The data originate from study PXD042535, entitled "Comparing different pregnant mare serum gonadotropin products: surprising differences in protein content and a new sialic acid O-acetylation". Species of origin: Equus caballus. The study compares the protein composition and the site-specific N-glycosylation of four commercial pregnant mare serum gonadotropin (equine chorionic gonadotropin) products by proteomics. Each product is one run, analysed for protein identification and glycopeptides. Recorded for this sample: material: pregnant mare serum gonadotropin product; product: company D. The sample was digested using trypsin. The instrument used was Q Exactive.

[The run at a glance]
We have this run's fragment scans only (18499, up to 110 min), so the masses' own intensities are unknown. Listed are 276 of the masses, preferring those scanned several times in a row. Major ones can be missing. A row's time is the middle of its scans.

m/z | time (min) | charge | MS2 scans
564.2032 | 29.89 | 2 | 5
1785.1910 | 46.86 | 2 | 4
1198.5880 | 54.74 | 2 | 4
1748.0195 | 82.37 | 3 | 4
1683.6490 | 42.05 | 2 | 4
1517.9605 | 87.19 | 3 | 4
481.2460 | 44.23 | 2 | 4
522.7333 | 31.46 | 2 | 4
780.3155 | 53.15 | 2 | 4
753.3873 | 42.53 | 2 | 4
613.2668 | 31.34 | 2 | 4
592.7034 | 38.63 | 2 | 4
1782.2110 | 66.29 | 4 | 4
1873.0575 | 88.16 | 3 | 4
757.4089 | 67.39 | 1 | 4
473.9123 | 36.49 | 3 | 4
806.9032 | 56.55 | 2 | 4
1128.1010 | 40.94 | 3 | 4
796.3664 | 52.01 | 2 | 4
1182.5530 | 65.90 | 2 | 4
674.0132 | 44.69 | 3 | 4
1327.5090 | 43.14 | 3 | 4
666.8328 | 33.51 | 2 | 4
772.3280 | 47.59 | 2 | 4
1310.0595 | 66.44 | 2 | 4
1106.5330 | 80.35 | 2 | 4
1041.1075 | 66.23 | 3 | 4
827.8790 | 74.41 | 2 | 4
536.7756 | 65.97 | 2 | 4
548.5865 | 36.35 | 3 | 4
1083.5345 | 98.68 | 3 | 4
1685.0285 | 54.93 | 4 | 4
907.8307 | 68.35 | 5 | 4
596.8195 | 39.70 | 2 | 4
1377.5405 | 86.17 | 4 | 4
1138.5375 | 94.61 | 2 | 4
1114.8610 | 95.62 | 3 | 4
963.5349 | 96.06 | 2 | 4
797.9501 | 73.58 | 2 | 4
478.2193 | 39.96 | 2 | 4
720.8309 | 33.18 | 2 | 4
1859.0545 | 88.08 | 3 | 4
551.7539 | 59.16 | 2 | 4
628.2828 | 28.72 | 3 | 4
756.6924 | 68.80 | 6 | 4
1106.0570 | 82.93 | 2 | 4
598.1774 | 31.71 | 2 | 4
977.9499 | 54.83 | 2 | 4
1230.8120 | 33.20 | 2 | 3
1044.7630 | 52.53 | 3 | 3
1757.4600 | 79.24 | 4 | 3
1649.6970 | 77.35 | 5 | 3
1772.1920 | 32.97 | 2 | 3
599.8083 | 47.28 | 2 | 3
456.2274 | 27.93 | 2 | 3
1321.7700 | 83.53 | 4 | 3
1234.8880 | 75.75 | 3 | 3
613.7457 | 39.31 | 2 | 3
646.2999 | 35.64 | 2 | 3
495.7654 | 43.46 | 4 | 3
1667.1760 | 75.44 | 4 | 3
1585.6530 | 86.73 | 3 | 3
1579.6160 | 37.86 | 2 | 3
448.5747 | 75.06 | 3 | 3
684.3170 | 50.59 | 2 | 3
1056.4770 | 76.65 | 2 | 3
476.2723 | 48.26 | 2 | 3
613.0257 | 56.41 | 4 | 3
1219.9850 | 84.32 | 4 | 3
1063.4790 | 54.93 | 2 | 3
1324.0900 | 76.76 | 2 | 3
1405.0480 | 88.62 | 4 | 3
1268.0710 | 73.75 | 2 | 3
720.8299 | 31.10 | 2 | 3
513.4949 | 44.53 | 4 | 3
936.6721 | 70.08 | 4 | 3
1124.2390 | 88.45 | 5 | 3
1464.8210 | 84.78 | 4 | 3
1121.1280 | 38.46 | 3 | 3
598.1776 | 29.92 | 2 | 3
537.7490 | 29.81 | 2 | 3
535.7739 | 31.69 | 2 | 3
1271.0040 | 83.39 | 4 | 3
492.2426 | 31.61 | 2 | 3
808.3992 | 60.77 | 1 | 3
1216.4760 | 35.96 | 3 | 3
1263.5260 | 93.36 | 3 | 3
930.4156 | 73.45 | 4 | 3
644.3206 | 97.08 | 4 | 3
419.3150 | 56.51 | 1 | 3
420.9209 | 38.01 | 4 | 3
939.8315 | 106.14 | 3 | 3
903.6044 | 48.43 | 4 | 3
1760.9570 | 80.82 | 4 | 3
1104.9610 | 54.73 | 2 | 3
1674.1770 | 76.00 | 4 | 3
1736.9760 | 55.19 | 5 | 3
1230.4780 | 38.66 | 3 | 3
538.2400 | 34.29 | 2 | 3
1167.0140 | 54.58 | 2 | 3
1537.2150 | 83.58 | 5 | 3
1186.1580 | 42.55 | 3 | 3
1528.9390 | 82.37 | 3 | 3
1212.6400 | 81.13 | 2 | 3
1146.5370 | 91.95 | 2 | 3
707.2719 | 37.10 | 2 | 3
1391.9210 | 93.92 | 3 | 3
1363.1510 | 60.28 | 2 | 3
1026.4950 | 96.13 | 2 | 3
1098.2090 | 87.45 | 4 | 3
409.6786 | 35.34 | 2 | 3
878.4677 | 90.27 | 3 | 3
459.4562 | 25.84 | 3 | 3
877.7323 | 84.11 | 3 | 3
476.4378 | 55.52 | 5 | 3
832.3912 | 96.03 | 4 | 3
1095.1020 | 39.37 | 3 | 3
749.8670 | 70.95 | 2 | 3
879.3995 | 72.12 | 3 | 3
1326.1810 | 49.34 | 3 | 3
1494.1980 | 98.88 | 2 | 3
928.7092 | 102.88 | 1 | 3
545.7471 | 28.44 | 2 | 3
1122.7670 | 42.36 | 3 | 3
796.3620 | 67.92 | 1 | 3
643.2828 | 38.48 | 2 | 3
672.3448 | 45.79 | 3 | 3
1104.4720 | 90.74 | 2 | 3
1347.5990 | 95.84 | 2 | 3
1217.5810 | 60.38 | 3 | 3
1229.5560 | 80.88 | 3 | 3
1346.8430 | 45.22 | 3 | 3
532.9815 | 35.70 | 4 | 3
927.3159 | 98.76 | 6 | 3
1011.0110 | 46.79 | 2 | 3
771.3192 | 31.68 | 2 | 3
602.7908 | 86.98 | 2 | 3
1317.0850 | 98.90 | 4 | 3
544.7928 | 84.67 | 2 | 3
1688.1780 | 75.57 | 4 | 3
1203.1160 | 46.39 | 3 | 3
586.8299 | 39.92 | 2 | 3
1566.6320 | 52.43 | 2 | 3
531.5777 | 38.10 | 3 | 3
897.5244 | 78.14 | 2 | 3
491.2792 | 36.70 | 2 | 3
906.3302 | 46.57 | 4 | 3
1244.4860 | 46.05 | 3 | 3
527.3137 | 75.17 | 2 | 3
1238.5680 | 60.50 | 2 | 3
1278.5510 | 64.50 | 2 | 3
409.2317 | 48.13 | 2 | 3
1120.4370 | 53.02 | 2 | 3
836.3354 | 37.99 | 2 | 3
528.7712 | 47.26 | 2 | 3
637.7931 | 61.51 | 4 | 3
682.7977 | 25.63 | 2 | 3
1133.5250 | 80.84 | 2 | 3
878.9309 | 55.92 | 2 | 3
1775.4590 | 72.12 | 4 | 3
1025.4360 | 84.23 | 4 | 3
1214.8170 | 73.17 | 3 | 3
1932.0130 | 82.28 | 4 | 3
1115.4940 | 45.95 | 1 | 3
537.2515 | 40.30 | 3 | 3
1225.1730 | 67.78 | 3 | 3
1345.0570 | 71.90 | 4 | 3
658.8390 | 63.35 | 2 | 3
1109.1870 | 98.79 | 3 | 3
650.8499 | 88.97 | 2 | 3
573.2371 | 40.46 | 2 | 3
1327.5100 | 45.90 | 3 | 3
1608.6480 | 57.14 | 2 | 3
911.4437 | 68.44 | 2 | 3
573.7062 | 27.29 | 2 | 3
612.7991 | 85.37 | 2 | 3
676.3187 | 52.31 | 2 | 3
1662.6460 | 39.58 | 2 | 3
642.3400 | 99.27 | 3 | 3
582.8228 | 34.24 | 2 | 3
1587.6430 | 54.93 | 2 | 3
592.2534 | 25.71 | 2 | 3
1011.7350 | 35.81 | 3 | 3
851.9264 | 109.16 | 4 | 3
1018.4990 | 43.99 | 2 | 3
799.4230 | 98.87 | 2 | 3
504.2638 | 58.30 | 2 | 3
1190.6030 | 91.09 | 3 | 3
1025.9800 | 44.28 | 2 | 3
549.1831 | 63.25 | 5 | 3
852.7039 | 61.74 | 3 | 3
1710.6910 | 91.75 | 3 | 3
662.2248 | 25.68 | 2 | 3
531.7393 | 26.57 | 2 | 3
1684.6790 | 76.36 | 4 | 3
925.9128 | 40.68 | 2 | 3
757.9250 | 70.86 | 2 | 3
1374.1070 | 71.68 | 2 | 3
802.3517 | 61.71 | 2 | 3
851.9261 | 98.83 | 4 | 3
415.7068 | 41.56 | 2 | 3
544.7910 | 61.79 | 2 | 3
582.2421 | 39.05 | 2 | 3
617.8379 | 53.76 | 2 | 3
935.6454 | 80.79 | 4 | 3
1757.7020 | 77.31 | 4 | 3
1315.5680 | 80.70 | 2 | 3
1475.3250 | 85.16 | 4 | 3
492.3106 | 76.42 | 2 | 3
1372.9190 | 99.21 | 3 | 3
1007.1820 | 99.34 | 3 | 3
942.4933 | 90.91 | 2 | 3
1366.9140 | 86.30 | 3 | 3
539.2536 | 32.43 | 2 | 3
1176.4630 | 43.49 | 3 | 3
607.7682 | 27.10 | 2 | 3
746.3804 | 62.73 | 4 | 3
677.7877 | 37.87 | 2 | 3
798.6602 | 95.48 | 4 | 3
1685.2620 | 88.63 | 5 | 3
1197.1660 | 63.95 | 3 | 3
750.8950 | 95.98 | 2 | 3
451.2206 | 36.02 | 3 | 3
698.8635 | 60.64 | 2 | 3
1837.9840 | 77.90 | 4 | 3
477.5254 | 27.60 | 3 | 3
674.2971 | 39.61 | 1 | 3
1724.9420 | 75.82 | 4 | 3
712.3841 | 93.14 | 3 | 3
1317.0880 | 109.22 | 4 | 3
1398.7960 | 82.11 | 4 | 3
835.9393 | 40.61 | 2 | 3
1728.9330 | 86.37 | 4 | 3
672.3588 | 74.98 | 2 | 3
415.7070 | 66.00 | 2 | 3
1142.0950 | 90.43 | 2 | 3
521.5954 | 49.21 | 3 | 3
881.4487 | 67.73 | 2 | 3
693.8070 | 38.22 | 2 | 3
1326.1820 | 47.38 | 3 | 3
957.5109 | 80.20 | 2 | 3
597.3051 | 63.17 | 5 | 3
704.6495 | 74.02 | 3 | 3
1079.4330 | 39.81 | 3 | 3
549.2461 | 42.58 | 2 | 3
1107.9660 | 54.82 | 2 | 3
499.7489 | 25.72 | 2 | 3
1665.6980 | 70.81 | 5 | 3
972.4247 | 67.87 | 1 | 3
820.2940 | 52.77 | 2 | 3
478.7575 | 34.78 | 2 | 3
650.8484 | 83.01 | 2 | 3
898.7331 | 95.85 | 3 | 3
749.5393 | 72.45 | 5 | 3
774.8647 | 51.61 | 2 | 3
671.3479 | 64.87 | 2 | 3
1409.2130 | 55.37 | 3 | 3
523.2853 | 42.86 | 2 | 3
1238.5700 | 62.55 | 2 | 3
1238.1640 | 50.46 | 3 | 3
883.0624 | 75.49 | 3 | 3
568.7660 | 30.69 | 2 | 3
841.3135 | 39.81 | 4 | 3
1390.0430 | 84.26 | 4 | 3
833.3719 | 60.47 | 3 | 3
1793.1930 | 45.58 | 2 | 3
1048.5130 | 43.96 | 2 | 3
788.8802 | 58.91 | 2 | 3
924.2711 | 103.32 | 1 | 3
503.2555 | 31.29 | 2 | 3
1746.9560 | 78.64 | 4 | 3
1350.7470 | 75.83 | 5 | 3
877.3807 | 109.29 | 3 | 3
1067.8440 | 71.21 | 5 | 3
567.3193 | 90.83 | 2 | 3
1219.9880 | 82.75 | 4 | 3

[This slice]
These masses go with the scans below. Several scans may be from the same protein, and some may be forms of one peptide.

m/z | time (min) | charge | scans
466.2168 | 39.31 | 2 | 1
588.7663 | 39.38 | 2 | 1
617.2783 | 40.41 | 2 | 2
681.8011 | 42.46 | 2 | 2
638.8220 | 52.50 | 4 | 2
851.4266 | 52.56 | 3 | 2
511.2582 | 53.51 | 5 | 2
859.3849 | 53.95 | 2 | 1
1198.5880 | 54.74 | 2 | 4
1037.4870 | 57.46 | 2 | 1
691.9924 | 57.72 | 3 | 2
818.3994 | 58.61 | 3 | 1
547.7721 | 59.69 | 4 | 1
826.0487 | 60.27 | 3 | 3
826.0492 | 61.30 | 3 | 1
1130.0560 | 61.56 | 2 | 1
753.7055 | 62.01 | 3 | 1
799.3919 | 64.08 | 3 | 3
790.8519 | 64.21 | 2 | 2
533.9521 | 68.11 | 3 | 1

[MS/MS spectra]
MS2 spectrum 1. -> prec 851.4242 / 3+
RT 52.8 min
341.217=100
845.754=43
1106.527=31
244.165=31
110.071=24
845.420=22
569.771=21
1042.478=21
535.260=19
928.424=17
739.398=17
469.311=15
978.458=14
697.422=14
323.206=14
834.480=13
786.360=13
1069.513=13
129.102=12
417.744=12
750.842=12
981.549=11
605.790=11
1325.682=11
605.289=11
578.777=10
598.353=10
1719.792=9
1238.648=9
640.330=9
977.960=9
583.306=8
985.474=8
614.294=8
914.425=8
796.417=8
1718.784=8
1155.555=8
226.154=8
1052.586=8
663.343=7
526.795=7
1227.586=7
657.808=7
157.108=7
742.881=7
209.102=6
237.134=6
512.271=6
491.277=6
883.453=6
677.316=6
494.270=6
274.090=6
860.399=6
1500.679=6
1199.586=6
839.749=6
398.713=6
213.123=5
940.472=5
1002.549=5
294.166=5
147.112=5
Assignment: RHAFAGVGSGESASGEAFHVEKPPK (confidence 99%)
What each peak is:
- imm(H), 110.071
- y1-H2O, 129.102
- y1, 147.112
- int. HA, 209.102
- y2-H2O, 226.154
- int. HV, 237.134
- y2, 244.165
- b2, 294.166
- y3-H2O, 323.206
- y3, 341.217
- b8++, 398.713
- y7++, 417.744
- y4, 469.311
- y8++, 491.277
- int. HVEK, 494.270
- b4, 512.271
- y9++, 526.795
- b11++, 535.260
- b12-H2O++, 569.771
- b12++, 578.777
- b5, 583.306
- y5, 598.353
- b13-H2O++, 605.289
- b13-H2O++ iso1, 605.790
- b13++, 614.294
- b6, 640.330
- b14++, 657.808
- y12++, 663.343
- b15-H2O++, 677.316
- y6, 697.422
- b7, 739.398
- b16++, 750.842
- b17++, 786.360
- b8, 796.417
- y7, 834.480
- parent-H2O+++, 845.420
- parent-NH3+++, 845.754
- b9, 883.453
- b19++, 928.424
- b10, 940.472
- b20++, 977.960
- b20++ iso1, 978.458
- y8, 981.549
- y20++, 985.474
- b21++, 1042.478
- y9, 1052.586
- b11, 1069.513
- b22++, 1106.527
- a13, 1199.586
- b13, 1227.586
- y11, 1238.648
- y12, 1325.682
- b16, 1500.679
- b18, 1718.784
- b18 iso1, 1719.792

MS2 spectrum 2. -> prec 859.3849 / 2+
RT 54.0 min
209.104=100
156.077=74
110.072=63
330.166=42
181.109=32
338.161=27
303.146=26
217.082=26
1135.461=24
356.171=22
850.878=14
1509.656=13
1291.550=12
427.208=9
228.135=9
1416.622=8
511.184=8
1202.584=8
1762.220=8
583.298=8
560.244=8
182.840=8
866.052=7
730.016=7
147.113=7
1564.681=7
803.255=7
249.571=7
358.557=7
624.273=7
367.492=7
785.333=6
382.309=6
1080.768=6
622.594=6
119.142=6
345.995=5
Assignment: HAFAGVGSGESASGEAFH (confidence 90%)
What each peak is:
- imm(H), 110.072
- y1, 156.077
- a2, 181.109
- b2, 209.104
- int. ES, 217.082
- int. AGV, 228.135
- y2, 303.146
- b3-H2O, 338.161
- b3, 356.171
- b4, 427.208
- y5, 560.244
- b6, 583.298
- y12, 1135.461
- y14, 1291.550
- y16, 1509.656

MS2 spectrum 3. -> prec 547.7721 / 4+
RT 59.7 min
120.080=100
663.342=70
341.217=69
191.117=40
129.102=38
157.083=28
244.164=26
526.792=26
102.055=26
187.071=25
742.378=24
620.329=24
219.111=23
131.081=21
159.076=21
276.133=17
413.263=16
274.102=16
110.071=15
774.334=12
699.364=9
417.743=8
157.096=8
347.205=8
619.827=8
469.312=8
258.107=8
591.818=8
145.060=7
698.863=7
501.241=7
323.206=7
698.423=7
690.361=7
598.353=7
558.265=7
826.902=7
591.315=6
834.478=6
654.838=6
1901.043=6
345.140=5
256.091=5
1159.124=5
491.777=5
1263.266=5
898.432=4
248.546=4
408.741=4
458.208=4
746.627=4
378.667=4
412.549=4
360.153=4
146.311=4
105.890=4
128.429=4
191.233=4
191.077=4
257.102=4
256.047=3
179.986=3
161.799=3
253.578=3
Against scan 1, this peptide measures about 364.19 Da lighter. Recurring here: scan 1's y2, y3, y4, y5, y7, y7++, y9++ and y12++. Shifted by that mass: that scan's b5 to 219.111 (b2 here), b6 to 276.133 (b3 here).
Assignment: FAGVGSGESASGEAFHVEKPPK (confidence 99%)
What each peak is:
- imm(E), 102.055
- imm(H), 110.071
- imm(F), 120.080
- y1-H2O, 129.102
- int. SA-CO, 131.081
- int. GS, 145.060
- int. GV, 157.096
- int. SA, 159.076
- int. GE, 187.071
- a2, 191.117
- b2, 219.111
- y2, 244.164
- int. SGE-H2O, 256.091
- int. GEA, 258.107
- int. SGE, 274.102
- b3, 276.133
- y3-H2O, 323.206
- y3, 341.217
- int. GESA, 345.140
- y7-H2O++, 408.741
- y7++, 417.743
- y4, 469.312
- b6-H2O, 501.241
- y9++, 526.792
- b7-H2O, 558.265
- y10++, 591.315
- y10++ iso1, 591.818
- y5, 598.353
- y11++, 619.827
- y12++, 663.342
- y13++, 698.863
- y13++ iso1, 699.364
- y14++, 742.378
- b9-H2O, 774.334
- y16-NH3++, 826.902
- y7, 834.478
- y18-H2O++, 898.432

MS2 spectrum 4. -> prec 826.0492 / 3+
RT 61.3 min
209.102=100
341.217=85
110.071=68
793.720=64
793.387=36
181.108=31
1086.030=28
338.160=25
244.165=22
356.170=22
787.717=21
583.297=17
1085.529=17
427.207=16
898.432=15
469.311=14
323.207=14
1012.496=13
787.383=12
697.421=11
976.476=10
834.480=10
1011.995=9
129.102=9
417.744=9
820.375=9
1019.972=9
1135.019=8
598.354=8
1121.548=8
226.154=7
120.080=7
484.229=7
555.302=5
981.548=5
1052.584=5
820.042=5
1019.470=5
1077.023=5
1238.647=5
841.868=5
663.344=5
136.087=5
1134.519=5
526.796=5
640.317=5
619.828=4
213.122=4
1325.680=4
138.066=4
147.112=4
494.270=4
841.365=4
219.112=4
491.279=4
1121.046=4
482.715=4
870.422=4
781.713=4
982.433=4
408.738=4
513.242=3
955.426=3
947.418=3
Compared with scan 1, the neutral mass is about 76.12 Da lighter. The peaks in common include that scan's y7++, y8, y8++, y9, y9++, y11, y12 and y12++. Moved by the same mass, divided by the ion's charge: scan 1's y20++ to 947.418 (y18++ here).
Assignment: HAFAGVGS[+79.9663]GESASGEAFHVEKPPK (confidence 55%); HAFAGVGSGES[+79.9663]ASGEAFHVEKPPK (confidence 40%)
The doubt is over which residue is modified.
What each peak is, taking the likeliest candidate:
- imm(H), 110.071
- imm(F), 120.080
- y1-H2O, 129.102
- y1, 147.112
- a2, 181.108
- b2, 209.102
- int. AF, 219.112
- y2-H2O, 226.154
- y2, 244.165
- y3-H2O, 323.207
- b3-H2O, 338.160
- y3, 341.217
- b3, 356.170
- y7-H2O++, 408.738
- y7++, 417.744
- b4, 427.207
- y4, 469.311
- b5, 484.229
- y8++, 491.279
- int. HVEK, 494.270
- int. FHVE, 513.242
- y9++, 526.796
- a6, 555.302
- b6, 583.297
- y5, 598.354
- y11++, 619.828
- b7, 640.317
- y12++, 663.344
- y6, 697.421
- parent-H3PO4+++, 793.387
- parent-H3PO4+++ iso1, 793.720
- parent-H2O+++, 820.042
- parent-NH3+++, 820.375
- y7, 834.480
- b18-H3PO4++, 841.365
- b18-H3PO4++ iso1, 841.868
- y18-H3PO4++, 898.432
- y18++, 947.418
- b20-H3PO4++, 955.426
- y20-H3PO4++, 976.476
- y8, 981.548
- b11-H3PO4, 982.433
- y21-H3PO4++, 1011.995
- y21-H3PO4++ iso1, 1012.496
- b21-H3PO4++, 1019.470
- b21-H3PO4++ iso1, 1019.972
- y9, 1052.584
- y22-H3PO4++, 1085.529
- y22-H3PO4++ iso1, 1086.030
- y23-H3PO4++, 1121.046
- y23-H3PO4++ iso1, 1121.548
- y22++, 1134.519
- y22++ iso1, 1135.019
- y11, 1238.647
- y12, 1325.680

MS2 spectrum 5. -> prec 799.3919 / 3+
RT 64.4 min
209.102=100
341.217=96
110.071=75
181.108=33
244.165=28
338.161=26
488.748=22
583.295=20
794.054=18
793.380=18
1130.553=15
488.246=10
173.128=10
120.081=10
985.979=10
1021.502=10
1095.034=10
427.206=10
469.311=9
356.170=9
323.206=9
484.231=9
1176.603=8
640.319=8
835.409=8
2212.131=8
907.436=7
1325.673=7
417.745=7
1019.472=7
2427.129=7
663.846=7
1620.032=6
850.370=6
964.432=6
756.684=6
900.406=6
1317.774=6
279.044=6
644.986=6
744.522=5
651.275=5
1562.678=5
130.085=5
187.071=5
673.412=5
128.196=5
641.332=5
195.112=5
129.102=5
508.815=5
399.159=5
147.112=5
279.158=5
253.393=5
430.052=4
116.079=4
Compared with scan 1, the neutral mass is about 156.10 Da lighter. Recurring here: that scan's y1, y2, y3, y4, y7++ and y12. Moved by the same mass: scan 1's b4 to 356.170 (b3 here), b5 to 427.206 (b4 here), b6 to 484.231 (b5 here), b7 to 583.295 (b6 here), b8 to 640.319 (b7 here).
Assignment: HAFAGVGSGESASGEAFHVEKPPK (confidence 99%)
What each peak is:
- imm(H), 110.071
- imm(F), 120.081
- y1-H2O, 129.102
- y1-NH3, 130.085
- y1, 147.112
- a2, 181.108
- int. GE, 187.071
- int. PP, 195.112
- b2, 209.102
- y2, 244.165
- y3-H2O, 323.206
- b3-H2O, 338.161
- y3, 341.217
- b3, 356.170
- y7++, 417.745
- b4, 427.206
- y4, 469.311
- b5, 484.231
- b6, 583.295
- b7, 640.319
- parent-H2O+++, 793.380
- y16++, 835.409
- b18++, 850.370
- y18++, 907.436
- b20++, 964.432
- b21-H2O++, 1019.472
- y12, 1325.673
- b17, 1562.678

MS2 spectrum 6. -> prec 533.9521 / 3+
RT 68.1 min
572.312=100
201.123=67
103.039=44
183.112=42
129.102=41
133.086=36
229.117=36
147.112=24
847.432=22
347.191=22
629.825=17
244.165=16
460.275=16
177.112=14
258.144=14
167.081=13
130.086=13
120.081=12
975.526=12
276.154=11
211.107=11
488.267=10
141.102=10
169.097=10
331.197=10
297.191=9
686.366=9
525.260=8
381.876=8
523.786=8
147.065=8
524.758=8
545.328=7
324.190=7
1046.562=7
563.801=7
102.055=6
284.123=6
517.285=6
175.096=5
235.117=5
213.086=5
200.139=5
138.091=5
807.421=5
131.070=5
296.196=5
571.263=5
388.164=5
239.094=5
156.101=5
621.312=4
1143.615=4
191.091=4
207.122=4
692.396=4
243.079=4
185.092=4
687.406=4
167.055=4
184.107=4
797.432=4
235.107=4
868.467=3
Assignment: EVIDPAKC[+57.0215]NLLAEK (confidence 99%)
What each peak is:
- a1, 102.055
- y1-H2O, 129.102
- y1-NH3, 130.086
- int. PA-CO, 141.102
- y1, 147.112
- int. PA, 169.097
- int. DP-CO, 185.092
- int. AK, 200.139
- a2, 201.123
- b2-H2O, 211.107
- int. DP, 213.086
- b2, 229.117
- y2-H2O, 258.144
- y2, 276.154
- int. DPA, 284.123
- int. PAK, 297.191
- b3-H2O, 324.190
- y3, 347.191
- int. C[+57.0215]NL, 388.164
- y4, 460.275
- y8++, 488.267
- y9++, 523.786
- y10-NH3++, 563.801
- int. PAKC[+57.0215]N, 571.263
- y10++, 572.312
- y11-NH3++, 621.312
- y11++, 629.825
- y12++, 686.366
- y6, 687.406
- y7, 847.432
- y8, 975.526
- y9, 1046.562
- y10, 1143.615
Likely also present: QMDFTLSPK (2+), giving y2 244.165, y3 331.197, y5 545.328, y6 692.396, y7 807.421

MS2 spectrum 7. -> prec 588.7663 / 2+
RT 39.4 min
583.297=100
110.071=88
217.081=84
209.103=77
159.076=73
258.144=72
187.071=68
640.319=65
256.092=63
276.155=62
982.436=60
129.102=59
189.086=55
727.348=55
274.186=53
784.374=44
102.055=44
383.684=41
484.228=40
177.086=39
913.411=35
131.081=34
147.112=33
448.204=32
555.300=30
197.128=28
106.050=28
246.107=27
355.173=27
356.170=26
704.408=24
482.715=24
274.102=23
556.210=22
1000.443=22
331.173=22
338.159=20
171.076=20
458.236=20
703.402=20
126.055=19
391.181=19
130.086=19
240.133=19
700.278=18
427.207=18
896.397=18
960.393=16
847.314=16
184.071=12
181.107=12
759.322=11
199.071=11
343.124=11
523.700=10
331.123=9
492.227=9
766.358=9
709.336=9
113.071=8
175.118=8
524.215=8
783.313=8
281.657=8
Against scan 2, this peptide measures about 541.24 Da lighter. Shared peaks include that scan's b2, b3, b4 and b6.
Assignment: HAFAGVGSGESAS (confidence 99%)
What each peak is:
- imm(E), 102.055
- y1, 106.050
- imm(H), 110.071
- y2-H2O, 159.076
- y2, 177.086
- a2, 181.107
- int. GE, 187.071
- int. ES-CO, 189.086
- int. ES-H2O, 199.071
- b2, 209.103
- int. ES, 217.081
- y3-H2O, 246.107
- int. SGE-H2O, 256.092
- int. SGE, 274.102
- int. GSGE, 331.123
- b3-H2O, 338.159
- b8-H2O++, 355.173
- b3, 356.170
- b9-H2O++, 383.684
- b4, 427.207
- b10-H2O++, 448.204
- b5, 484.228
- a6, 555.300
- b6, 583.297
- b7, 640.319
- b8-H2O, 709.336
- b8, 727.348
- b9-H2O, 766.358
- b9, 784.374
- b10, 913.411
- b11-H2O, 982.436
- b11, 1000.443

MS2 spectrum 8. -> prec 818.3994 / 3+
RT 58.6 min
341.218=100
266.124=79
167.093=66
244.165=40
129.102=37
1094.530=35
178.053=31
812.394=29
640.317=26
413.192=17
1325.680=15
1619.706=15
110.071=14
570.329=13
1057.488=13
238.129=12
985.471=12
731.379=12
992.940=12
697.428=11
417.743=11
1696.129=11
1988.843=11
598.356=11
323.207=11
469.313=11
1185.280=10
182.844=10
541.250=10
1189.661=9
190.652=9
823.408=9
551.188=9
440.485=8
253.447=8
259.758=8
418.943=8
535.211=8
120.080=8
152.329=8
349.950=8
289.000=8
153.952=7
Compared with scan 5, this peptide measures about 57.02 Da heavier. Recurring here: that scan's y2, y3, y4, y7++ and y12. Shifted by that mass: scan 5's b2 to 266.124, b3 to 413.192, b5 to 541.250, b6 to 640.317, b17 to 1619.706.
Assignment: H[+57.0215]AFAGVGSGESASGEAFHVEKPPK (confidence 55%); [+57.0215]-HAFAGVGSGESASGEAFHVEKPPK (confidence 15%)
The doubt is over which residue is modified.
What each peak is, taking the likeliest candidate:
- imm(H), 110.071
- imm(F), 120.080
- y1-H2O, 129.102
- a1, 167.093
- a2, 238.129
- y2, 244.165
- b2, 266.124
- y3-H2O, 323.207
- y3, 341.218
- b3, 413.192
- y7++, 417.743
- y4, 469.313
- b5, 541.250
- y5, 598.356
- b6, 640.317
- y6, 697.428
- parent-H2O+++, 812.394
- b20++, 992.940
- y22++, 1094.530
- y12, 1325.680
- b17, 1619.706

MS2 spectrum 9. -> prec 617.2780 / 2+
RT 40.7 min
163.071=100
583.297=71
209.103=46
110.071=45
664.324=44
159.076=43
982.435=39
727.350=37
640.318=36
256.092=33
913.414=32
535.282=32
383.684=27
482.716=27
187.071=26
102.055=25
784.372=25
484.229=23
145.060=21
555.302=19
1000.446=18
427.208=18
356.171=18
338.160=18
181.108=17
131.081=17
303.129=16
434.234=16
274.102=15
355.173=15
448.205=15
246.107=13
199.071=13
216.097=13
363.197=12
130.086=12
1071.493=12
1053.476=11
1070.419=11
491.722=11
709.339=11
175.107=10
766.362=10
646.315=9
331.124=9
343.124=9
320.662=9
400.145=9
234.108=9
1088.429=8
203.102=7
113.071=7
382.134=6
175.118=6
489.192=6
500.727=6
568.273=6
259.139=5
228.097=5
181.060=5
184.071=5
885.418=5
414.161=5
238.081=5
Relative to scan 7, this peptide measures about 57.02 Da heavier. Recurring here: scan 7's b4, b5, b6, b7, b8, b9, b10 and b11. Shifted by that mass: that scan's y1 to 163.071 (y2 here), y2 to 234.108 (y3 here).
Assignment: HAFAGVGSGESASG (confidence 99%)
What each peak is:
- imm(E), 102.055
- imm(H), 110.071
- int. SA-CO, 131.081
- y2-H2O, 145.060
- int. SA, 159.076
- y2, 163.071
- a2, 181.108
- int. GE, 187.071
- b2, 209.103
- y3-H2O, 216.097
- int. SAS-H2O, 228.097
- y3, 234.108
- int. SAS, 246.107
- int. SGE-H2O, 256.092
- int. SGE, 274.102
- y4-H2O, 303.129
- b7++, 320.662
- int. GSGE, 331.124
- b3-H2O, 338.160
- b8-H2O++, 355.173
- b3, 356.171
- b9-H2O++, 383.684
- b4, 427.208
- b10-H2O++, 448.205
- b5, 484.229
- y6-H2O, 489.192
- b11-H2O++, 491.722
- b11++, 500.727
- a6, 555.302
- b6, 583.297
- b7, 640.318
- b8-H2O, 709.339
- b8, 727.350
- b9-H2O, 766.362
- b9, 784.372
- a10, 885.418
- b10, 913.414
- b11-H2O, 982.435
- b11, 1000.446
- b12-H2O, 1053.476

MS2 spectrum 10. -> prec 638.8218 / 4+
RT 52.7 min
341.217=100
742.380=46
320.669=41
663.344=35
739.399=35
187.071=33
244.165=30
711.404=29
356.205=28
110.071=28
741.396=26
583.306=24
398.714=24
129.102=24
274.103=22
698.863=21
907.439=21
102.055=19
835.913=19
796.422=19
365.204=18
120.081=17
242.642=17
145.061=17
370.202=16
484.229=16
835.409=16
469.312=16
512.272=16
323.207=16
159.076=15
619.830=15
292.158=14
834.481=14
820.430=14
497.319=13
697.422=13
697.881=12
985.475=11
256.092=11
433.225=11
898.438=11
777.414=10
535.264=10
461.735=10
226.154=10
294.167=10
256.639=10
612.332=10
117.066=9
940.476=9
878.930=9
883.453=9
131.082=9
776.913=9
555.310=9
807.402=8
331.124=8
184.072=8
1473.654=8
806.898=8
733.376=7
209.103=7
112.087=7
Same neutral mass as scan 1, in a different charge state and at about the same time. The peaks in common include scan 1's b11++, y2, y3, y4, y6, y7, y12++ and y20++.
Assignment: RHAFAGVGSGESASGEAFHVEKPPK (confidence 99%)
What each peak is:
- imm(E), 102.055
- imm(H), 110.071
- imm(R-NH3), 112.087
- int. GS-CO, 117.066
- imm(F), 120.081
- y1-H2O, 129.102
- int. SA-CO, 131.082
- int. GS, 145.061
- int. SA, 159.076
- int. GE, 187.071
- int. HA, 209.103
- y2-H2O, 226.154
- y2, 244.165
- int. SGE-H2O, 256.092
- b4++, 256.639
- int. SGE, 274.103
- b5++, 292.158
- b2, 294.167
- b6++, 320.669
- y3-H2O, 323.207
- int. GSGE, 331.124
- y3, 341.217
- b3, 365.204
- b7++, 370.202
- b8++, 398.714
- b9-H2O++, 433.225
- b10-H2O++, 461.735
- y4, 469.312
- b4, 512.272
- b11++, 535.264
- a5, 555.310
- b5, 583.306
- y11++, 619.830
- y12++, 663.344
- y6, 697.422
- y13++, 698.863
- a7, 711.404
- y14-H2O++, 733.376
- b7, 739.399
- y14++, 742.380
- b8, 796.422
- y15++, 806.898
- y15++ iso1, 807.402
- y7, 834.481
- y16++, 835.409
- y16++ iso1, 835.913
- y17++, 878.930
- b9, 883.453
- y18-H2O++, 898.438
- y18++, 907.439
- b10, 940.476
- y20++, 985.475

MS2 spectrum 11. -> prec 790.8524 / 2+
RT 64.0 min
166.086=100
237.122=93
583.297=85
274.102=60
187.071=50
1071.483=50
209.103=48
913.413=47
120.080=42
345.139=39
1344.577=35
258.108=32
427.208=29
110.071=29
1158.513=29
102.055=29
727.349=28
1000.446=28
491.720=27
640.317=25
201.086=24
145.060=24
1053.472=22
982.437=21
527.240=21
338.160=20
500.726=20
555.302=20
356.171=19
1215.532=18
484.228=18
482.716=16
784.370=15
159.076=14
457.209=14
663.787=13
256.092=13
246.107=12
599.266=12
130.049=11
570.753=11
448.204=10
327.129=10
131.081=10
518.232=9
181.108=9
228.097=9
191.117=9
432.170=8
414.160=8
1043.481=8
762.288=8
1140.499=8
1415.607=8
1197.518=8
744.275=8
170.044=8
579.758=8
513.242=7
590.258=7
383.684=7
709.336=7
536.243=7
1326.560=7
Relative to scan 2, the neutral mass is about 137.07 Da lighter. Shared peaks include that scan's b2, b3, b4 and b6. Moved by the same mass: scan 2's y2 to 166.086 (y1 here).
Assignment: HAFAGVGSGESASGEAF (confidence 99%)
What each peak is:
- imm(E), 102.055
- imm(H), 110.071
- imm(F), 120.080
- int. SA-CO, 131.081
- int. GS, 145.060
- int. SA, 159.076
- y1, 166.086
- a2, 181.108
- int. GE, 187.071
- int. EA, 201.086
- b2, 209.103
- int. SAS-H2O, 228.097
- y2, 237.122
- int. SAS, 246.107
- int. SGE-H2O, 256.092
- int. GEA, 258.108
- int. SGE, 274.102
- b3-H2O, 338.160
- int. GESA, 345.139
- b3, 356.171
- b9-H2O++, 383.684
- b4, 427.208
- b10-H2O++, 448.204
- b10++, 457.209
- b5, 484.228
- b11-H2O++, 491.720
- b11++, 500.726
- b12-H2O++, 527.240
- b12++, 536.243
- a6, 555.302
- b13-H2O++, 570.753
- b13++, 579.758
- b6, 583.297
- b14-H2O++, 599.266
- b7, 640.317
- b15-H2O++, 663.787
- b8-H2O, 709.336
- b8, 727.349
- b9, 784.370
- b10, 913.413
- b11-H2O, 982.437
- b11, 1000.446
- a12, 1043.481
- b12-H2O, 1053.472
- b12, 1071.483
- b13-H2O, 1140.499
- b13, 1158.513
- b14-H2O, 1197.518
- b14, 1215.532
- b15-H2O, 1326.560
- b15, 1344.577
- b16, 1415.607

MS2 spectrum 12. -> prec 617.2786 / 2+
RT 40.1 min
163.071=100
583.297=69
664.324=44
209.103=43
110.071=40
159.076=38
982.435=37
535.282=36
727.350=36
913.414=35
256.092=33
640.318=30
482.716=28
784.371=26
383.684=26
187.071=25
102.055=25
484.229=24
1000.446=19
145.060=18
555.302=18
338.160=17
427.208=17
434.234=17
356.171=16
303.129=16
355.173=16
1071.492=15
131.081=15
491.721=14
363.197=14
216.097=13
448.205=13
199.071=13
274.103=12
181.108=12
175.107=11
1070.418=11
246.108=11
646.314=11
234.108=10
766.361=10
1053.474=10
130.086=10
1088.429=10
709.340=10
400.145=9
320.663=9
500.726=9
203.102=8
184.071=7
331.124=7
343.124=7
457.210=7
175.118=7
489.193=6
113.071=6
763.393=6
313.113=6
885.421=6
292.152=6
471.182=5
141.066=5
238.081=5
Same precursor as scan 9. Recurring here: scan 9's b7++, b8, b9, b10, b11, b11++, y2 and y3.
Assignment: HAFAGVGSGESASG (confidence 99%)
What each peak is:
- imm(E), 102.055
- imm(H), 110.071
- int. SA-CO, 131.081
- int. SA-H2O, 141.066
- y2-H2O, 145.060
- int. SA, 159.076
- y2, 163.071
- a2, 181.108
- int. GE, 187.071
- b2, 209.103
- y3-H2O, 216.097
- y3, 234.108
- int. SAS, 246.108
- int. SGE-H2O, 256.092
- int. SGE, 274.103
- y4-H2O, 303.129
- b7++, 320.663
- int. GSGE, 331.124
- b3-H2O, 338.160
- b8-H2O++, 355.173
- b3, 356.171
- b9-H2O++, 383.684
- b4, 427.208
- b10-H2O++, 448.205
- b10++, 457.210
- b5, 484.229
- y6-H2O, 489.193
- b11-H2O++, 491.721
- b11++, 500.726
- a6, 555.302
- b6, 583.297
- b7, 640.318
- b8-H2O, 709.340
- b8, 727.350
- b9-H2O, 766.361
- b9, 784.371
- a10, 885.421
- b10, 913.414
- b11-H2O, 982.435
- b11, 1000.446
- b12-H2O, 1053.474
- b12, 1071.492

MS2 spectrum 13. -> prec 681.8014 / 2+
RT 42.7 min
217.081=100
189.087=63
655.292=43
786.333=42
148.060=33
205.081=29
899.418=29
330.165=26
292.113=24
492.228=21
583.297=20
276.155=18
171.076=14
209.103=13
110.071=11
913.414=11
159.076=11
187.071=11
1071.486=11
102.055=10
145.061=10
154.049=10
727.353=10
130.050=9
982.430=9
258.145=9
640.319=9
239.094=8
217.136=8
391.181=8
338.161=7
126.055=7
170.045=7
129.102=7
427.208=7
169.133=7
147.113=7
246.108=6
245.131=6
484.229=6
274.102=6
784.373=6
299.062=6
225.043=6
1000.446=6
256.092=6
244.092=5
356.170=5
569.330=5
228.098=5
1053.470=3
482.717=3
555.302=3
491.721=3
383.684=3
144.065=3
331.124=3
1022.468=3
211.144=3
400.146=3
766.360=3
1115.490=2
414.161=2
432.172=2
Compared with scan 12, the neutral mass is about 129.05 Da heavier. Recurring here: scan 12's b5, b6, b7, b8, b9, b10, b11 and b12. Moved by the same mass: that scan's y2 to 292.113 (y3 here).
Assignment: HAFAGVGSGESASGE (confidence 99%)
What each peak is:
- imm(E), 102.055
- imm(H), 110.071
- y1-H2O, 130.050
- y1, 148.060
- y2-H2O, 187.071
- y2, 205.081
- b2, 209.103
- int. SAS-H2O, 228.098
- int. SAS, 246.108
- y3-H2O, 274.102
- y3, 292.113
- int. GSGE, 331.124
- b3-H2O, 338.161
- b3, 356.170
- b9-H2O++, 383.684
- b4, 427.208
- y5-H2O, 432.172
- b5, 484.229
- b11-H2O++, 491.721
- a6, 555.302
- b6, 583.297
- b7, 640.319
- b8, 727.353
- b9-H2O, 766.360
- b9, 784.373
- b10, 913.414
- b11-H2O, 982.430
- b11, 1000.446
- b12-H2O, 1053.470
- b12, 1071.486

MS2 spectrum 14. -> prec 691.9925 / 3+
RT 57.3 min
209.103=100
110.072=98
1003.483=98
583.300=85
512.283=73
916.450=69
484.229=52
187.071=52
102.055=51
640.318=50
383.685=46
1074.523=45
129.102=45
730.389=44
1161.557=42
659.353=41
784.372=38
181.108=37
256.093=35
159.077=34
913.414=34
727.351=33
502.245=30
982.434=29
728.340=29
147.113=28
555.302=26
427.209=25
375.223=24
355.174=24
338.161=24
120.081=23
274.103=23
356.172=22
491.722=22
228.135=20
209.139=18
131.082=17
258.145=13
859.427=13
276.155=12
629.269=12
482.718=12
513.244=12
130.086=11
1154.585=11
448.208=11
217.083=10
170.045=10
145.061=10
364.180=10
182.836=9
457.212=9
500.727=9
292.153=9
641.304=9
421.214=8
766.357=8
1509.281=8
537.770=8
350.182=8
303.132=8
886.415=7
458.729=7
Compared with scan 5, this peptide measures about 322.20 Da lighter. The peaks in common include scan 5's b2, b3, b4, b5, b6, b7 and y1. Moved by the same mass: scan 5's y12 to 1003.483 (y9 here).
Assignment: HAFAGVGSGESASGEAFHVEK (confidence 99%)
What each peak is:
- imm(E), 102.055
- imm(H), 110.072
- imm(F), 120.081
- y1-H2O, 129.102
- y1-NH3, 130.086
- int. SA-CO, 131.082
- int. GS, 145.061
- y1, 147.113
- int. SA, 159.077
- a2, 181.108
- int. GE, 187.071
- b2, 209.103
- int. ES, 217.083
- int. AGV, 228.135
- int. SGE-H2O, 256.093
- y2-H2O, 258.145
- int. SGE, 274.103
- y2, 276.155
- b6++, 292.153
- int. SASG, 303.132
- b3-H2O, 338.161
- b8-H2O++, 355.174
- b3, 356.172
- b8++, 364.180
- y3, 375.223
- b9-H2O++, 383.685
- y7-H2O++, 421.214
- b4, 427.209
- b10-H2O++, 448.208
- b10++, 457.212
- y8++, 458.729
- b5, 484.229
- b11-H2O++, 491.722
- b11++, 500.727
- y9++, 502.245
- y4, 512.283
- int. FHVE, 513.244
- a6, 555.302
- b6, 583.300
- b7, 640.318
- y5, 659.353
- b8, 727.351
- y6, 730.389
- b9-H2O, 766.357
- b9, 784.372
- y7, 859.427
- b10, 913.414
- y8, 916.450
- b11-H2O, 982.434
- y9, 1003.483
- y10, 1074.523
- y11, 1161.557

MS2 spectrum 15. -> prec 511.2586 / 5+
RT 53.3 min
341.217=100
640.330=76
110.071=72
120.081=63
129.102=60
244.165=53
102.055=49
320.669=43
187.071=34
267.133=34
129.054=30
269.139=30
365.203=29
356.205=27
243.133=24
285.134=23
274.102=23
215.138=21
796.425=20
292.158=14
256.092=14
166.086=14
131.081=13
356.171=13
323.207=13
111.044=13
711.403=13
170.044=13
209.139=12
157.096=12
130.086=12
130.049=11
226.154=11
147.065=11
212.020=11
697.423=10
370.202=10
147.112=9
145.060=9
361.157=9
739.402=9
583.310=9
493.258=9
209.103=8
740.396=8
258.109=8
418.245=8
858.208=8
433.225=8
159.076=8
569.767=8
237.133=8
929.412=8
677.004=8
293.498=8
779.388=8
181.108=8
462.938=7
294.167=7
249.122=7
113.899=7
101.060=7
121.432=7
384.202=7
The same neutral mass as scan 10, in a different charge state. The peaks in common include that scan's b5++, b6++, b7, b7++, b8, y2, y3 and y6.
Assignment: RHAFAGVGSGESASGEAFHVEKPPK (confidence 90%)
What each peak is:
- imm(E), 102.055
- imm(H), 110.071
- imm(F), 120.081
- y1-H2O, 129.102
- y1-NH3, 130.086
- int. SA-CO, 131.081
- int. GS, 145.060
- y1, 147.112
- int. GV, 157.096
- int. SA, 159.076
- int. HA-CO, 181.108
- int. GE, 187.071
- int. HA, 209.103
- int. HV-CO, 209.139
- y2-H2O, 226.154
- int. HV, 237.133
- y2, 244.165
- int. SGE-H2O, 256.092
- int. GEA, 258.109
- int. SGE, 274.102
- int. FH, 285.134
- b5++, 292.158
- b2, 294.167
- b6++, 320.669
- y3-H2O, 323.207
- y3, 341.217
- int. HAF, 356.171
- b3, 365.203
- b7++, 370.202
- int. FHV, 384.202
- b9-H2O++, 433.225
- b12-H2O++, 569.767
- b5, 583.310
- b6, 640.330
- y6, 697.423
- a7, 711.403
- b7, 739.402
- b8-NH3, 779.388
- b8, 796.425

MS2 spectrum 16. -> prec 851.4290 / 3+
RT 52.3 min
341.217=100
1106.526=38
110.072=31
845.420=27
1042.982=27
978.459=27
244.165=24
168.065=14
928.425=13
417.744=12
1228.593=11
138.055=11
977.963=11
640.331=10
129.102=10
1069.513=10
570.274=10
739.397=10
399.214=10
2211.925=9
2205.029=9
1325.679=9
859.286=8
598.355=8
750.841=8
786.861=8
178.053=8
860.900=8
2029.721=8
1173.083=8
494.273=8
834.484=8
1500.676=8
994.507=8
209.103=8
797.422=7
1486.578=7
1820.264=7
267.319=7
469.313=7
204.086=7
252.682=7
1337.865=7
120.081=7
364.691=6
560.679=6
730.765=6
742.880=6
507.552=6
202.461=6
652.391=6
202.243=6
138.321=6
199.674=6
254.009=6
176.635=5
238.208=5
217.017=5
Same neutral mass as scan 10, at another charge and at about the same time. The peaks in common include scan 10's b7, y2, y3, y4 and y7.
Assignment: RHAFAGVGSGESASGEAFHVEKPPK (confidence 90%)
What each peak is:
- imm(H), 110.072
- imm(F), 120.081
- y1-H2O, 129.102
- int. HA, 209.103
- y2, 244.165
- y3, 341.217
- y7++, 417.744
- y4, 469.313
- int. HVEK, 494.273
- y5, 598.355
- b6, 640.331
- b7, 739.397
- b16++, 750.841
- y7, 834.484
- parent-H2O+++, 845.420
- b19++, 928.425
- b20++, 977.963
- b11, 1069.513
- b22++, 1106.526
- y12, 1325.679
- b16, 1500.676

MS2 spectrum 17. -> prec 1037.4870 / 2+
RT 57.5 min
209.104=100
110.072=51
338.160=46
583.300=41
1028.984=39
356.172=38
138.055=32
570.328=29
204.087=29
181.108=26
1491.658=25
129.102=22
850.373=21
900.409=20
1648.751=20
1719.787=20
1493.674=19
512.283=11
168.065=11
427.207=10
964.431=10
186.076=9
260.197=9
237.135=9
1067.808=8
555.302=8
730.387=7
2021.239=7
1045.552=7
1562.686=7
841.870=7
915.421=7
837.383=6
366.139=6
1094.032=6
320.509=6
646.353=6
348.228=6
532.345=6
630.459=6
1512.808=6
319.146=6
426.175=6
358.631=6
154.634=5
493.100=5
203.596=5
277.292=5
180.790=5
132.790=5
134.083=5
Same neutral mass as scan 14, in a different charge state and at about the same time. Shared peaks include that scan's b2, b3, b4, b6, y4 and y6.
Assignment: HAFAGVGSGESASGEAFHVEK (confidence 90%)
What each peak is:
- imm(H), 110.072
- y1-H2O, 129.102
- a2, 181.108
- b2, 209.104
- int. HV, 237.135
- b3-H2O, 338.160
- b3, 356.172
- b4, 427.207
- y4, 512.283
- a6, 555.302
- b6, 583.300
- y6, 730.387
- b18++, 850.373
- b20++, 964.431
- y15, 1491.658
- b17, 1562.686

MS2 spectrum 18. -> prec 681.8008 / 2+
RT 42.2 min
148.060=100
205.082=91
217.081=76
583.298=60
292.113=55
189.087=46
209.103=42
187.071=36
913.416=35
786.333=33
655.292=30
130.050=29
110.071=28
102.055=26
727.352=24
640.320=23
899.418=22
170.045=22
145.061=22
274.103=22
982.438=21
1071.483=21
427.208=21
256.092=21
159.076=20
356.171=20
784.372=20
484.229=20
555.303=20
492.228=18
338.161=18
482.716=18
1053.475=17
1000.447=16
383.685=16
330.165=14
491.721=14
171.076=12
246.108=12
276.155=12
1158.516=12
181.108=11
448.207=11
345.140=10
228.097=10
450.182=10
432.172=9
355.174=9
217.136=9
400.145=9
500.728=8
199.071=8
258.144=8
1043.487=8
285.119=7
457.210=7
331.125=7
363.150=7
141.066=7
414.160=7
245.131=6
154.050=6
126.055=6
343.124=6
The same precursor as scan 13. Recurring here: that scan's b8, b9, b10, b11, b12, y1, y2 and y3.
Assignment: HAFAGVGSGESASGE (confidence 99%)
What each peak is:
- imm(E), 102.055
- imm(H), 110.071
- y1-H2O, 130.050
- int. SA-H2O, 141.066
- int. GS, 145.061
- y1, 148.060
- int. SA, 159.076
- a2, 181.108
- y2-H2O, 187.071
- int. ES-CO, 189.087
- int. ES-H2O, 199.071
- y2, 205.082
- b2, 209.103
- int. ES, 217.081
- int. SAS-H2O, 228.097
- int. SAS, 246.108
- y3-H2O, 274.103
- y3, 292.113
- int. GSGE, 331.125
- b3-H2O, 338.161
- y4-H2O, 345.140
- b8-H2O++, 355.174
- b3, 356.171
- y4, 363.150
- b9-H2O++, 383.685
- b4, 427.208
- y5-H2O, 432.172
- b10-H2O++, 448.207
- y5, 450.182
- b10++, 457.210
- b5, 484.229
- b11-H2O++, 491.721
- b11++, 500.728
- a6, 555.303
- b6, 583.298
- b7, 640.320
- b8, 727.352
- b9, 784.372
- b10, 913.416
- b11-H2O, 982.438
- b11, 1000.447
- a12, 1043.487
- b12-H2O, 1053.475
- b12, 1071.483
- b13, 1158.516

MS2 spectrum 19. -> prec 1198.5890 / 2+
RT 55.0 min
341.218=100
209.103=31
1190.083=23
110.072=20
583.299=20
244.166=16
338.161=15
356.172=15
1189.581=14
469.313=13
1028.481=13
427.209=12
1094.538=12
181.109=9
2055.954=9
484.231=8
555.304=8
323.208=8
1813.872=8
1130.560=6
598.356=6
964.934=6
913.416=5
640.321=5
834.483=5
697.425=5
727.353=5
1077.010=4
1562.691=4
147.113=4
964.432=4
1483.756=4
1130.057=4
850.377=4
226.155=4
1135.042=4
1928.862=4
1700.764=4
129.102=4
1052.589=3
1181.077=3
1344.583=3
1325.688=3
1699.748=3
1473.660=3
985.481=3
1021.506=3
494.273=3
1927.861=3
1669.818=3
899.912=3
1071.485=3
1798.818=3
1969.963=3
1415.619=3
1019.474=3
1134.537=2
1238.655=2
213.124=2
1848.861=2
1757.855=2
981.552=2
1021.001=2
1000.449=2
Same neutral mass as scan 5, at another charge, but 9 min earlier. Shared peaks include that scan's b17, b18++, b20++, y1, y2, y3, y4 and y12.
Assignment: HAFAGVGSGESASGEAFHVEKPPK (confidence 99%)
What each peak is:
- imm(H), 110.072
- y1-H2O, 129.102
- y1, 147.113
- a2, 181.109
- b2, 209.103
- y2-H2O, 226.155
- y2, 244.166
- y3-H2O, 323.208
- b3-H2O, 338.161
- y3, 341.218
- b3, 356.172
- b4, 427.209
- y4, 469.313
- b5, 484.231
- int. HVEK, 494.273
- a6, 555.304
- b6, 583.299
- y5, 598.356
- b7, 640.321
- y6, 697.425
- b8, 727.353
- y7, 834.483
- b18++, 850.377
- b19++, 899.912
- b10, 913.416
- b20++, 964.432
- b20++ iso1, 964.934
- y8, 981.552
- y20++, 985.481
- b11, 1000.449
- b21-H2O++, 1019.474
- y21++, 1021.001
- y21++ iso1, 1021.506
- b21++, 1028.481
- y9, 1052.589
- b12, 1071.485
- b22++, 1077.010
- y22++, 1094.538
- y23++, 1130.057
- y23++ iso1, 1130.560
- parent-H2O++, 1189.581
- parent-NH3++, 1190.083
- y11, 1238.655
- y12, 1325.688
- b15, 1344.583
- b16, 1415.619
- y14, 1483.756
- b17, 1562.691
- y16, 1669.818
- b18, 1699.748
- b18 iso1, 1700.764
- b19, 1798.818
- y18, 1813.872
- b20, 1927.861
- b20 iso1, 1928.862
- y20, 1969.963
- b21, 2055.954

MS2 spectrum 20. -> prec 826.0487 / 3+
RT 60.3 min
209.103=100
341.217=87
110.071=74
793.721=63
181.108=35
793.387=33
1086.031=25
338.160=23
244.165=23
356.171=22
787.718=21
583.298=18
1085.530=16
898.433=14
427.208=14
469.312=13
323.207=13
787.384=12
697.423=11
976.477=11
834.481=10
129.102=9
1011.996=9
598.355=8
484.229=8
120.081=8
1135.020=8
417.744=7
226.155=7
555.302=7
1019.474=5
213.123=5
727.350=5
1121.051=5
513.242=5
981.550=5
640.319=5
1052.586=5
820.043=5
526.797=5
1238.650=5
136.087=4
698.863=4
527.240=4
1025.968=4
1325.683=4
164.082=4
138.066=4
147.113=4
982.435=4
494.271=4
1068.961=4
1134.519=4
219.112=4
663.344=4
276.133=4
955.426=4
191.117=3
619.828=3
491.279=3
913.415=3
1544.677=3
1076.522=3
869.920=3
Against scan 19, this peptide measures about 79.96 Da heavier. Shared peaks include scan 19's y4, y5, y6, y7, y8, y9, y11 and y12. Shifted by that mass, divided by the ion's charge: that scan's y22++ to 1134.519.
Assignment: HAFAGVGSGES[+79.9663]ASGEAFHVEKPPK (confidence 98%)
What each peak is:
- imm(H), 110.071
- imm(F), 120.081
- y1-H2O, 129.102
- y1, 147.113
- a2, 181.108
- int. AF-CO, 191.117
- b2, 209.103
- int. AF, 219.112
- y2-H2O, 226.155
- y2, 244.165
- int. FAG, 276.133
- y3-H2O, 323.207
- b3-H2O, 338.160
- y3, 341.217
- b3, 356.171
- y7++, 417.744
- b4, 427.208
- y4, 469.312
- b5, 484.229
- y8++, 491.279
- int. HVEK, 494.271
- int. FHVE, 513.242
- y9++, 526.797
- b12-H3PO4++, 527.240
- a6, 555.302
- b6, 583.298
- y5, 598.355
- y11++, 619.828
- b7, 640.319
- y12++, 663.344
- y6, 697.423
- y13++, 698.863
- b8, 727.350
- parent-H3PO4+++, 793.387
- parent-H3PO4+++ iso1, 793.721
- parent-H2O+++, 820.043
- y7, 834.481
- y17-H3PO4++, 869.920
- y18-H3PO4++, 898.433
- b10, 913.415
- b20-H3PO4++, 955.426
- y20-H3PO4++, 976.477
- y8, 981.550
- b11-H3PO4, 982.435
- y21-H3PO4++, 1011.996
- b21-H3PO4++, 1019.474
- y9, 1052.586
- y22-H3PO4++, 1085.530
- y22-H3PO4++ iso1, 1086.031
- y23-H3PO4++, 1121.051
- y22++, 1134.519
- y22++ iso1, 1135.020
- y11, 1238.650
- y12, 1325.683
- b17-H3PO4, 1544.677

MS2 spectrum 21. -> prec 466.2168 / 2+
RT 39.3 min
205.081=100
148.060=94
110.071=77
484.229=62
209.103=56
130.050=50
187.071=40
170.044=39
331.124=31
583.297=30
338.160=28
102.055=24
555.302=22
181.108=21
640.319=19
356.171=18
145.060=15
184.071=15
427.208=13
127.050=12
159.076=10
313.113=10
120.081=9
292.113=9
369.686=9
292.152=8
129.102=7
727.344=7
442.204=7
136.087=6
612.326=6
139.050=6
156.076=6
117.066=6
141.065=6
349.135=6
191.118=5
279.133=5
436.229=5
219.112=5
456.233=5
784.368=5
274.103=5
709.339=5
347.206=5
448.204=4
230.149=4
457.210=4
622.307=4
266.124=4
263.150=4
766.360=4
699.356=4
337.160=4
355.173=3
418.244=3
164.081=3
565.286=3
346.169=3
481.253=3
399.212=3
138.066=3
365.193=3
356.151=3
Against scan 7, the neutral mass is about 245.10 Da lighter. Shared peaks include scan 7's b2, b3, b4, b5, b6, b7, b8 and b9.
Assignment: HAFAGVGSGE (confidence 99%)
What each peak is:
- imm(E), 102.055
- imm(H), 110.071
- int. GS-CO, 117.066
- imm(F), 120.081
- int. GS-H2O, 127.050
- y1-H2O, 130.050
- int. GS, 145.060
- y1, 148.060
- a2, 181.108
- y2-H2O, 187.071
- int. AF-CO, 191.118
- y2, 205.081
- b2, 209.103
- int. AF, 219.112
- y3-H2O, 274.103
- y3, 292.113
- b6++, 292.152
- y4-H2O, 331.124
- b3-H2O, 338.160
- y4, 349.135
- b8-H2O++, 355.173
- b3, 356.171
- a4, 399.212
- b4, 427.208
- y5, 448.204
- a5, 456.233
- parent-H2O++, 457.210
- b5, 484.229
- a6, 555.302
- b6-H2O, 565.286
- b6, 583.297
- a7, 612.326
- b7-H2O, 622.307
- b7, 640.319
- a8, 699.356
- b8-H2O, 709.339
- b8, 727.344
- b9-H2O, 766.360
- b9, 784.368

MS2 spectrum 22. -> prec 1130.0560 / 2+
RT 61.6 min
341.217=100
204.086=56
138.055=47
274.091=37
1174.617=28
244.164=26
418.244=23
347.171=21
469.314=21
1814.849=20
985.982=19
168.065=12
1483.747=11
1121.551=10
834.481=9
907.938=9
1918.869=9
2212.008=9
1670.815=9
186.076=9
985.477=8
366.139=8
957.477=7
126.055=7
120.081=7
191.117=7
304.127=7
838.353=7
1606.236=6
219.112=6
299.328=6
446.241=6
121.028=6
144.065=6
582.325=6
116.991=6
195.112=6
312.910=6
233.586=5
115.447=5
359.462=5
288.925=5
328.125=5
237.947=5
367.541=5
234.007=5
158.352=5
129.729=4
Compared with scan 3, the neutral mass is about 71.04 Da heavier. The peaks in common include that scan's y2, y3, y4 and y7. Moved by the same mass: that scan's b3 to 347.171 (b4 here).
Assignment: AFAGVGSGESASGEAFHVEKPPK (confidence 90%)
What each peak is:
- imm(F), 120.081
- a2, 191.117
- b2, 219.112
- y2, 244.164
- y3, 341.217
- b4, 347.171
- a5, 418.244
- b5, 446.241
- y4, 469.314
- y7, 834.481
- y20++, 985.477
- parent-NH3++, 1121.551
- y14, 1483.747
- b20, 1918.869

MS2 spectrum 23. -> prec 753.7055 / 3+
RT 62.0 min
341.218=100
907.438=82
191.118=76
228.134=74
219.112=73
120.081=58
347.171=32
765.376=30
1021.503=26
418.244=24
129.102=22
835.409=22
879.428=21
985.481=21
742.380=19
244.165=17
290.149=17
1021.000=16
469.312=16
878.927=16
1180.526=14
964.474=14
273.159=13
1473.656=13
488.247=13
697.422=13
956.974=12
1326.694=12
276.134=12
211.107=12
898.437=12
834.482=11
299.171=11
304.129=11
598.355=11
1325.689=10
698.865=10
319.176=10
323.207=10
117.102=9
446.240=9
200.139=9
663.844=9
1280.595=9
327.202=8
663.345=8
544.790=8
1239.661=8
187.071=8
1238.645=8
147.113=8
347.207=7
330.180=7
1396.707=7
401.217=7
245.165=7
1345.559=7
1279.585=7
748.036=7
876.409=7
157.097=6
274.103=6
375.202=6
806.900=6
Same neutral mass as scan 22, in a different charge state and at about the same time. Shared peaks include that scan's b2, b4, b5, y2, y3, y4, y7 and y20++.
Assignment: AFAGVGSGESASGEAFHVEKPPK (confidence 99%)
What each peak is:
- imm(F), 120.081
- y1-H2O, 129.102
- y1, 147.113
- int. GV, 157.097
- int. GE, 187.071
- a2, 191.118
- b2, 219.112
- int. AGV, 228.134
- y2, 244.165
- int. SGE, 274.103
- int. FAG, 276.134
- b3, 290.149
- a4, 319.176
- y3-H2O, 323.207
- y3, 341.218
- b4, 347.171
- int. FAGV, 375.202
- a5, 418.244
- b5, 446.240
- y4, 469.312
- y5, 598.355
- y12++, 663.345
- y12++ iso1, 663.844
- y6, 697.422
- y13++, 698.865
- y14++, 742.380
- parent-NH3+++, 748.036
- y15++, 806.900
- y7, 834.482
- y16++, 835.409
- y17++, 878.927
- y17++ iso1, 879.428
- y18-H2O++, 898.437
- y18++, 907.438
- y19++, 956.974
- y20++, 985.481
- y21++, 1021.000
- y21++ iso1, 1021.503
- y11, 1238.645
- y12, 1325.689
- y12 iso1, 1326.694
- y13, 1396.707

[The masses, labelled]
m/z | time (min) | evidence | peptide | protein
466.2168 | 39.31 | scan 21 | HAFAGVGSGE | AHSG
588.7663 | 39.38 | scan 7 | HAFAGVGSGESAS | AHSG
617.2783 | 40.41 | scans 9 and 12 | HAFAGVGSGESASG | AHSG
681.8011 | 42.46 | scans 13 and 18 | HAFAGVGSGESASGE | AHSG
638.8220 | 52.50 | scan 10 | RHAFAGVGSGESASGEAFHVEKPPK | AHSG
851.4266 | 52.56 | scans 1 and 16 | RHAFAGVGSGESASGEAFHVEKPPK | AHSG
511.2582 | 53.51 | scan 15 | RHAFAGVGSGESASGEAFHVEKPPK | AHSG
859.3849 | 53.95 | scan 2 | HAFAGVGSGESASGEAFH | AHSG
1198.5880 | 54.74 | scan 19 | HAFAGVGSGESASGEAFHVEKPPK | AHSG
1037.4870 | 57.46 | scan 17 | HAFAGVGSGESASGEAFHVEK | AHSG
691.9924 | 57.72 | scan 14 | HAFAGVGSGESASGEAFHVEK | AHSG
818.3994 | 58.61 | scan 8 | H[+57.0215]AFAGVGSGESASGEAFHVEKPPK (uncertain) | AHSG, if the peptide is right
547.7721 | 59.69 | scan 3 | FAGVGSGESASGEAFHVEKPPK | AHSG
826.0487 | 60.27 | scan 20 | HAFAGVGSGES[+79.9663]ASGEAFHVEKPPK | AHSG
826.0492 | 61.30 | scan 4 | HAFAGVGS[+79.9663]GESASGEAFHVEKPPK (site uncertain) | AHSG
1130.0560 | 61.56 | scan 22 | AFAGVGSGESASGEAFHVEKPPK | AHSG
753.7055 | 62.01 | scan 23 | AFAGVGSGESASGEAFHVEKPPK | AHSG
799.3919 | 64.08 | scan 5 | HAFAGVGSGESASGEAFHVEKPPK | AHSG
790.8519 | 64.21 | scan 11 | HAFAGVGSGESASGEAF | AHSG
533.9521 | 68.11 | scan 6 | EVIDPAKC[+57.0215]NLLAEK | AHSG

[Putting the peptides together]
- Scans 1, 2, 3, 4, 5, 6, 7, 9, 10, 11, 12, 13, 14, 15, 16, 17, 18, 19, 20, 21, 22 and 23: 12 peptides of Alpha-2-HS-glycoprotein (AHSG, A0A5F5Q0V8). These scans cover residues 211-224 and 313-337 of its 363 residues. Scan 8 may belong here too.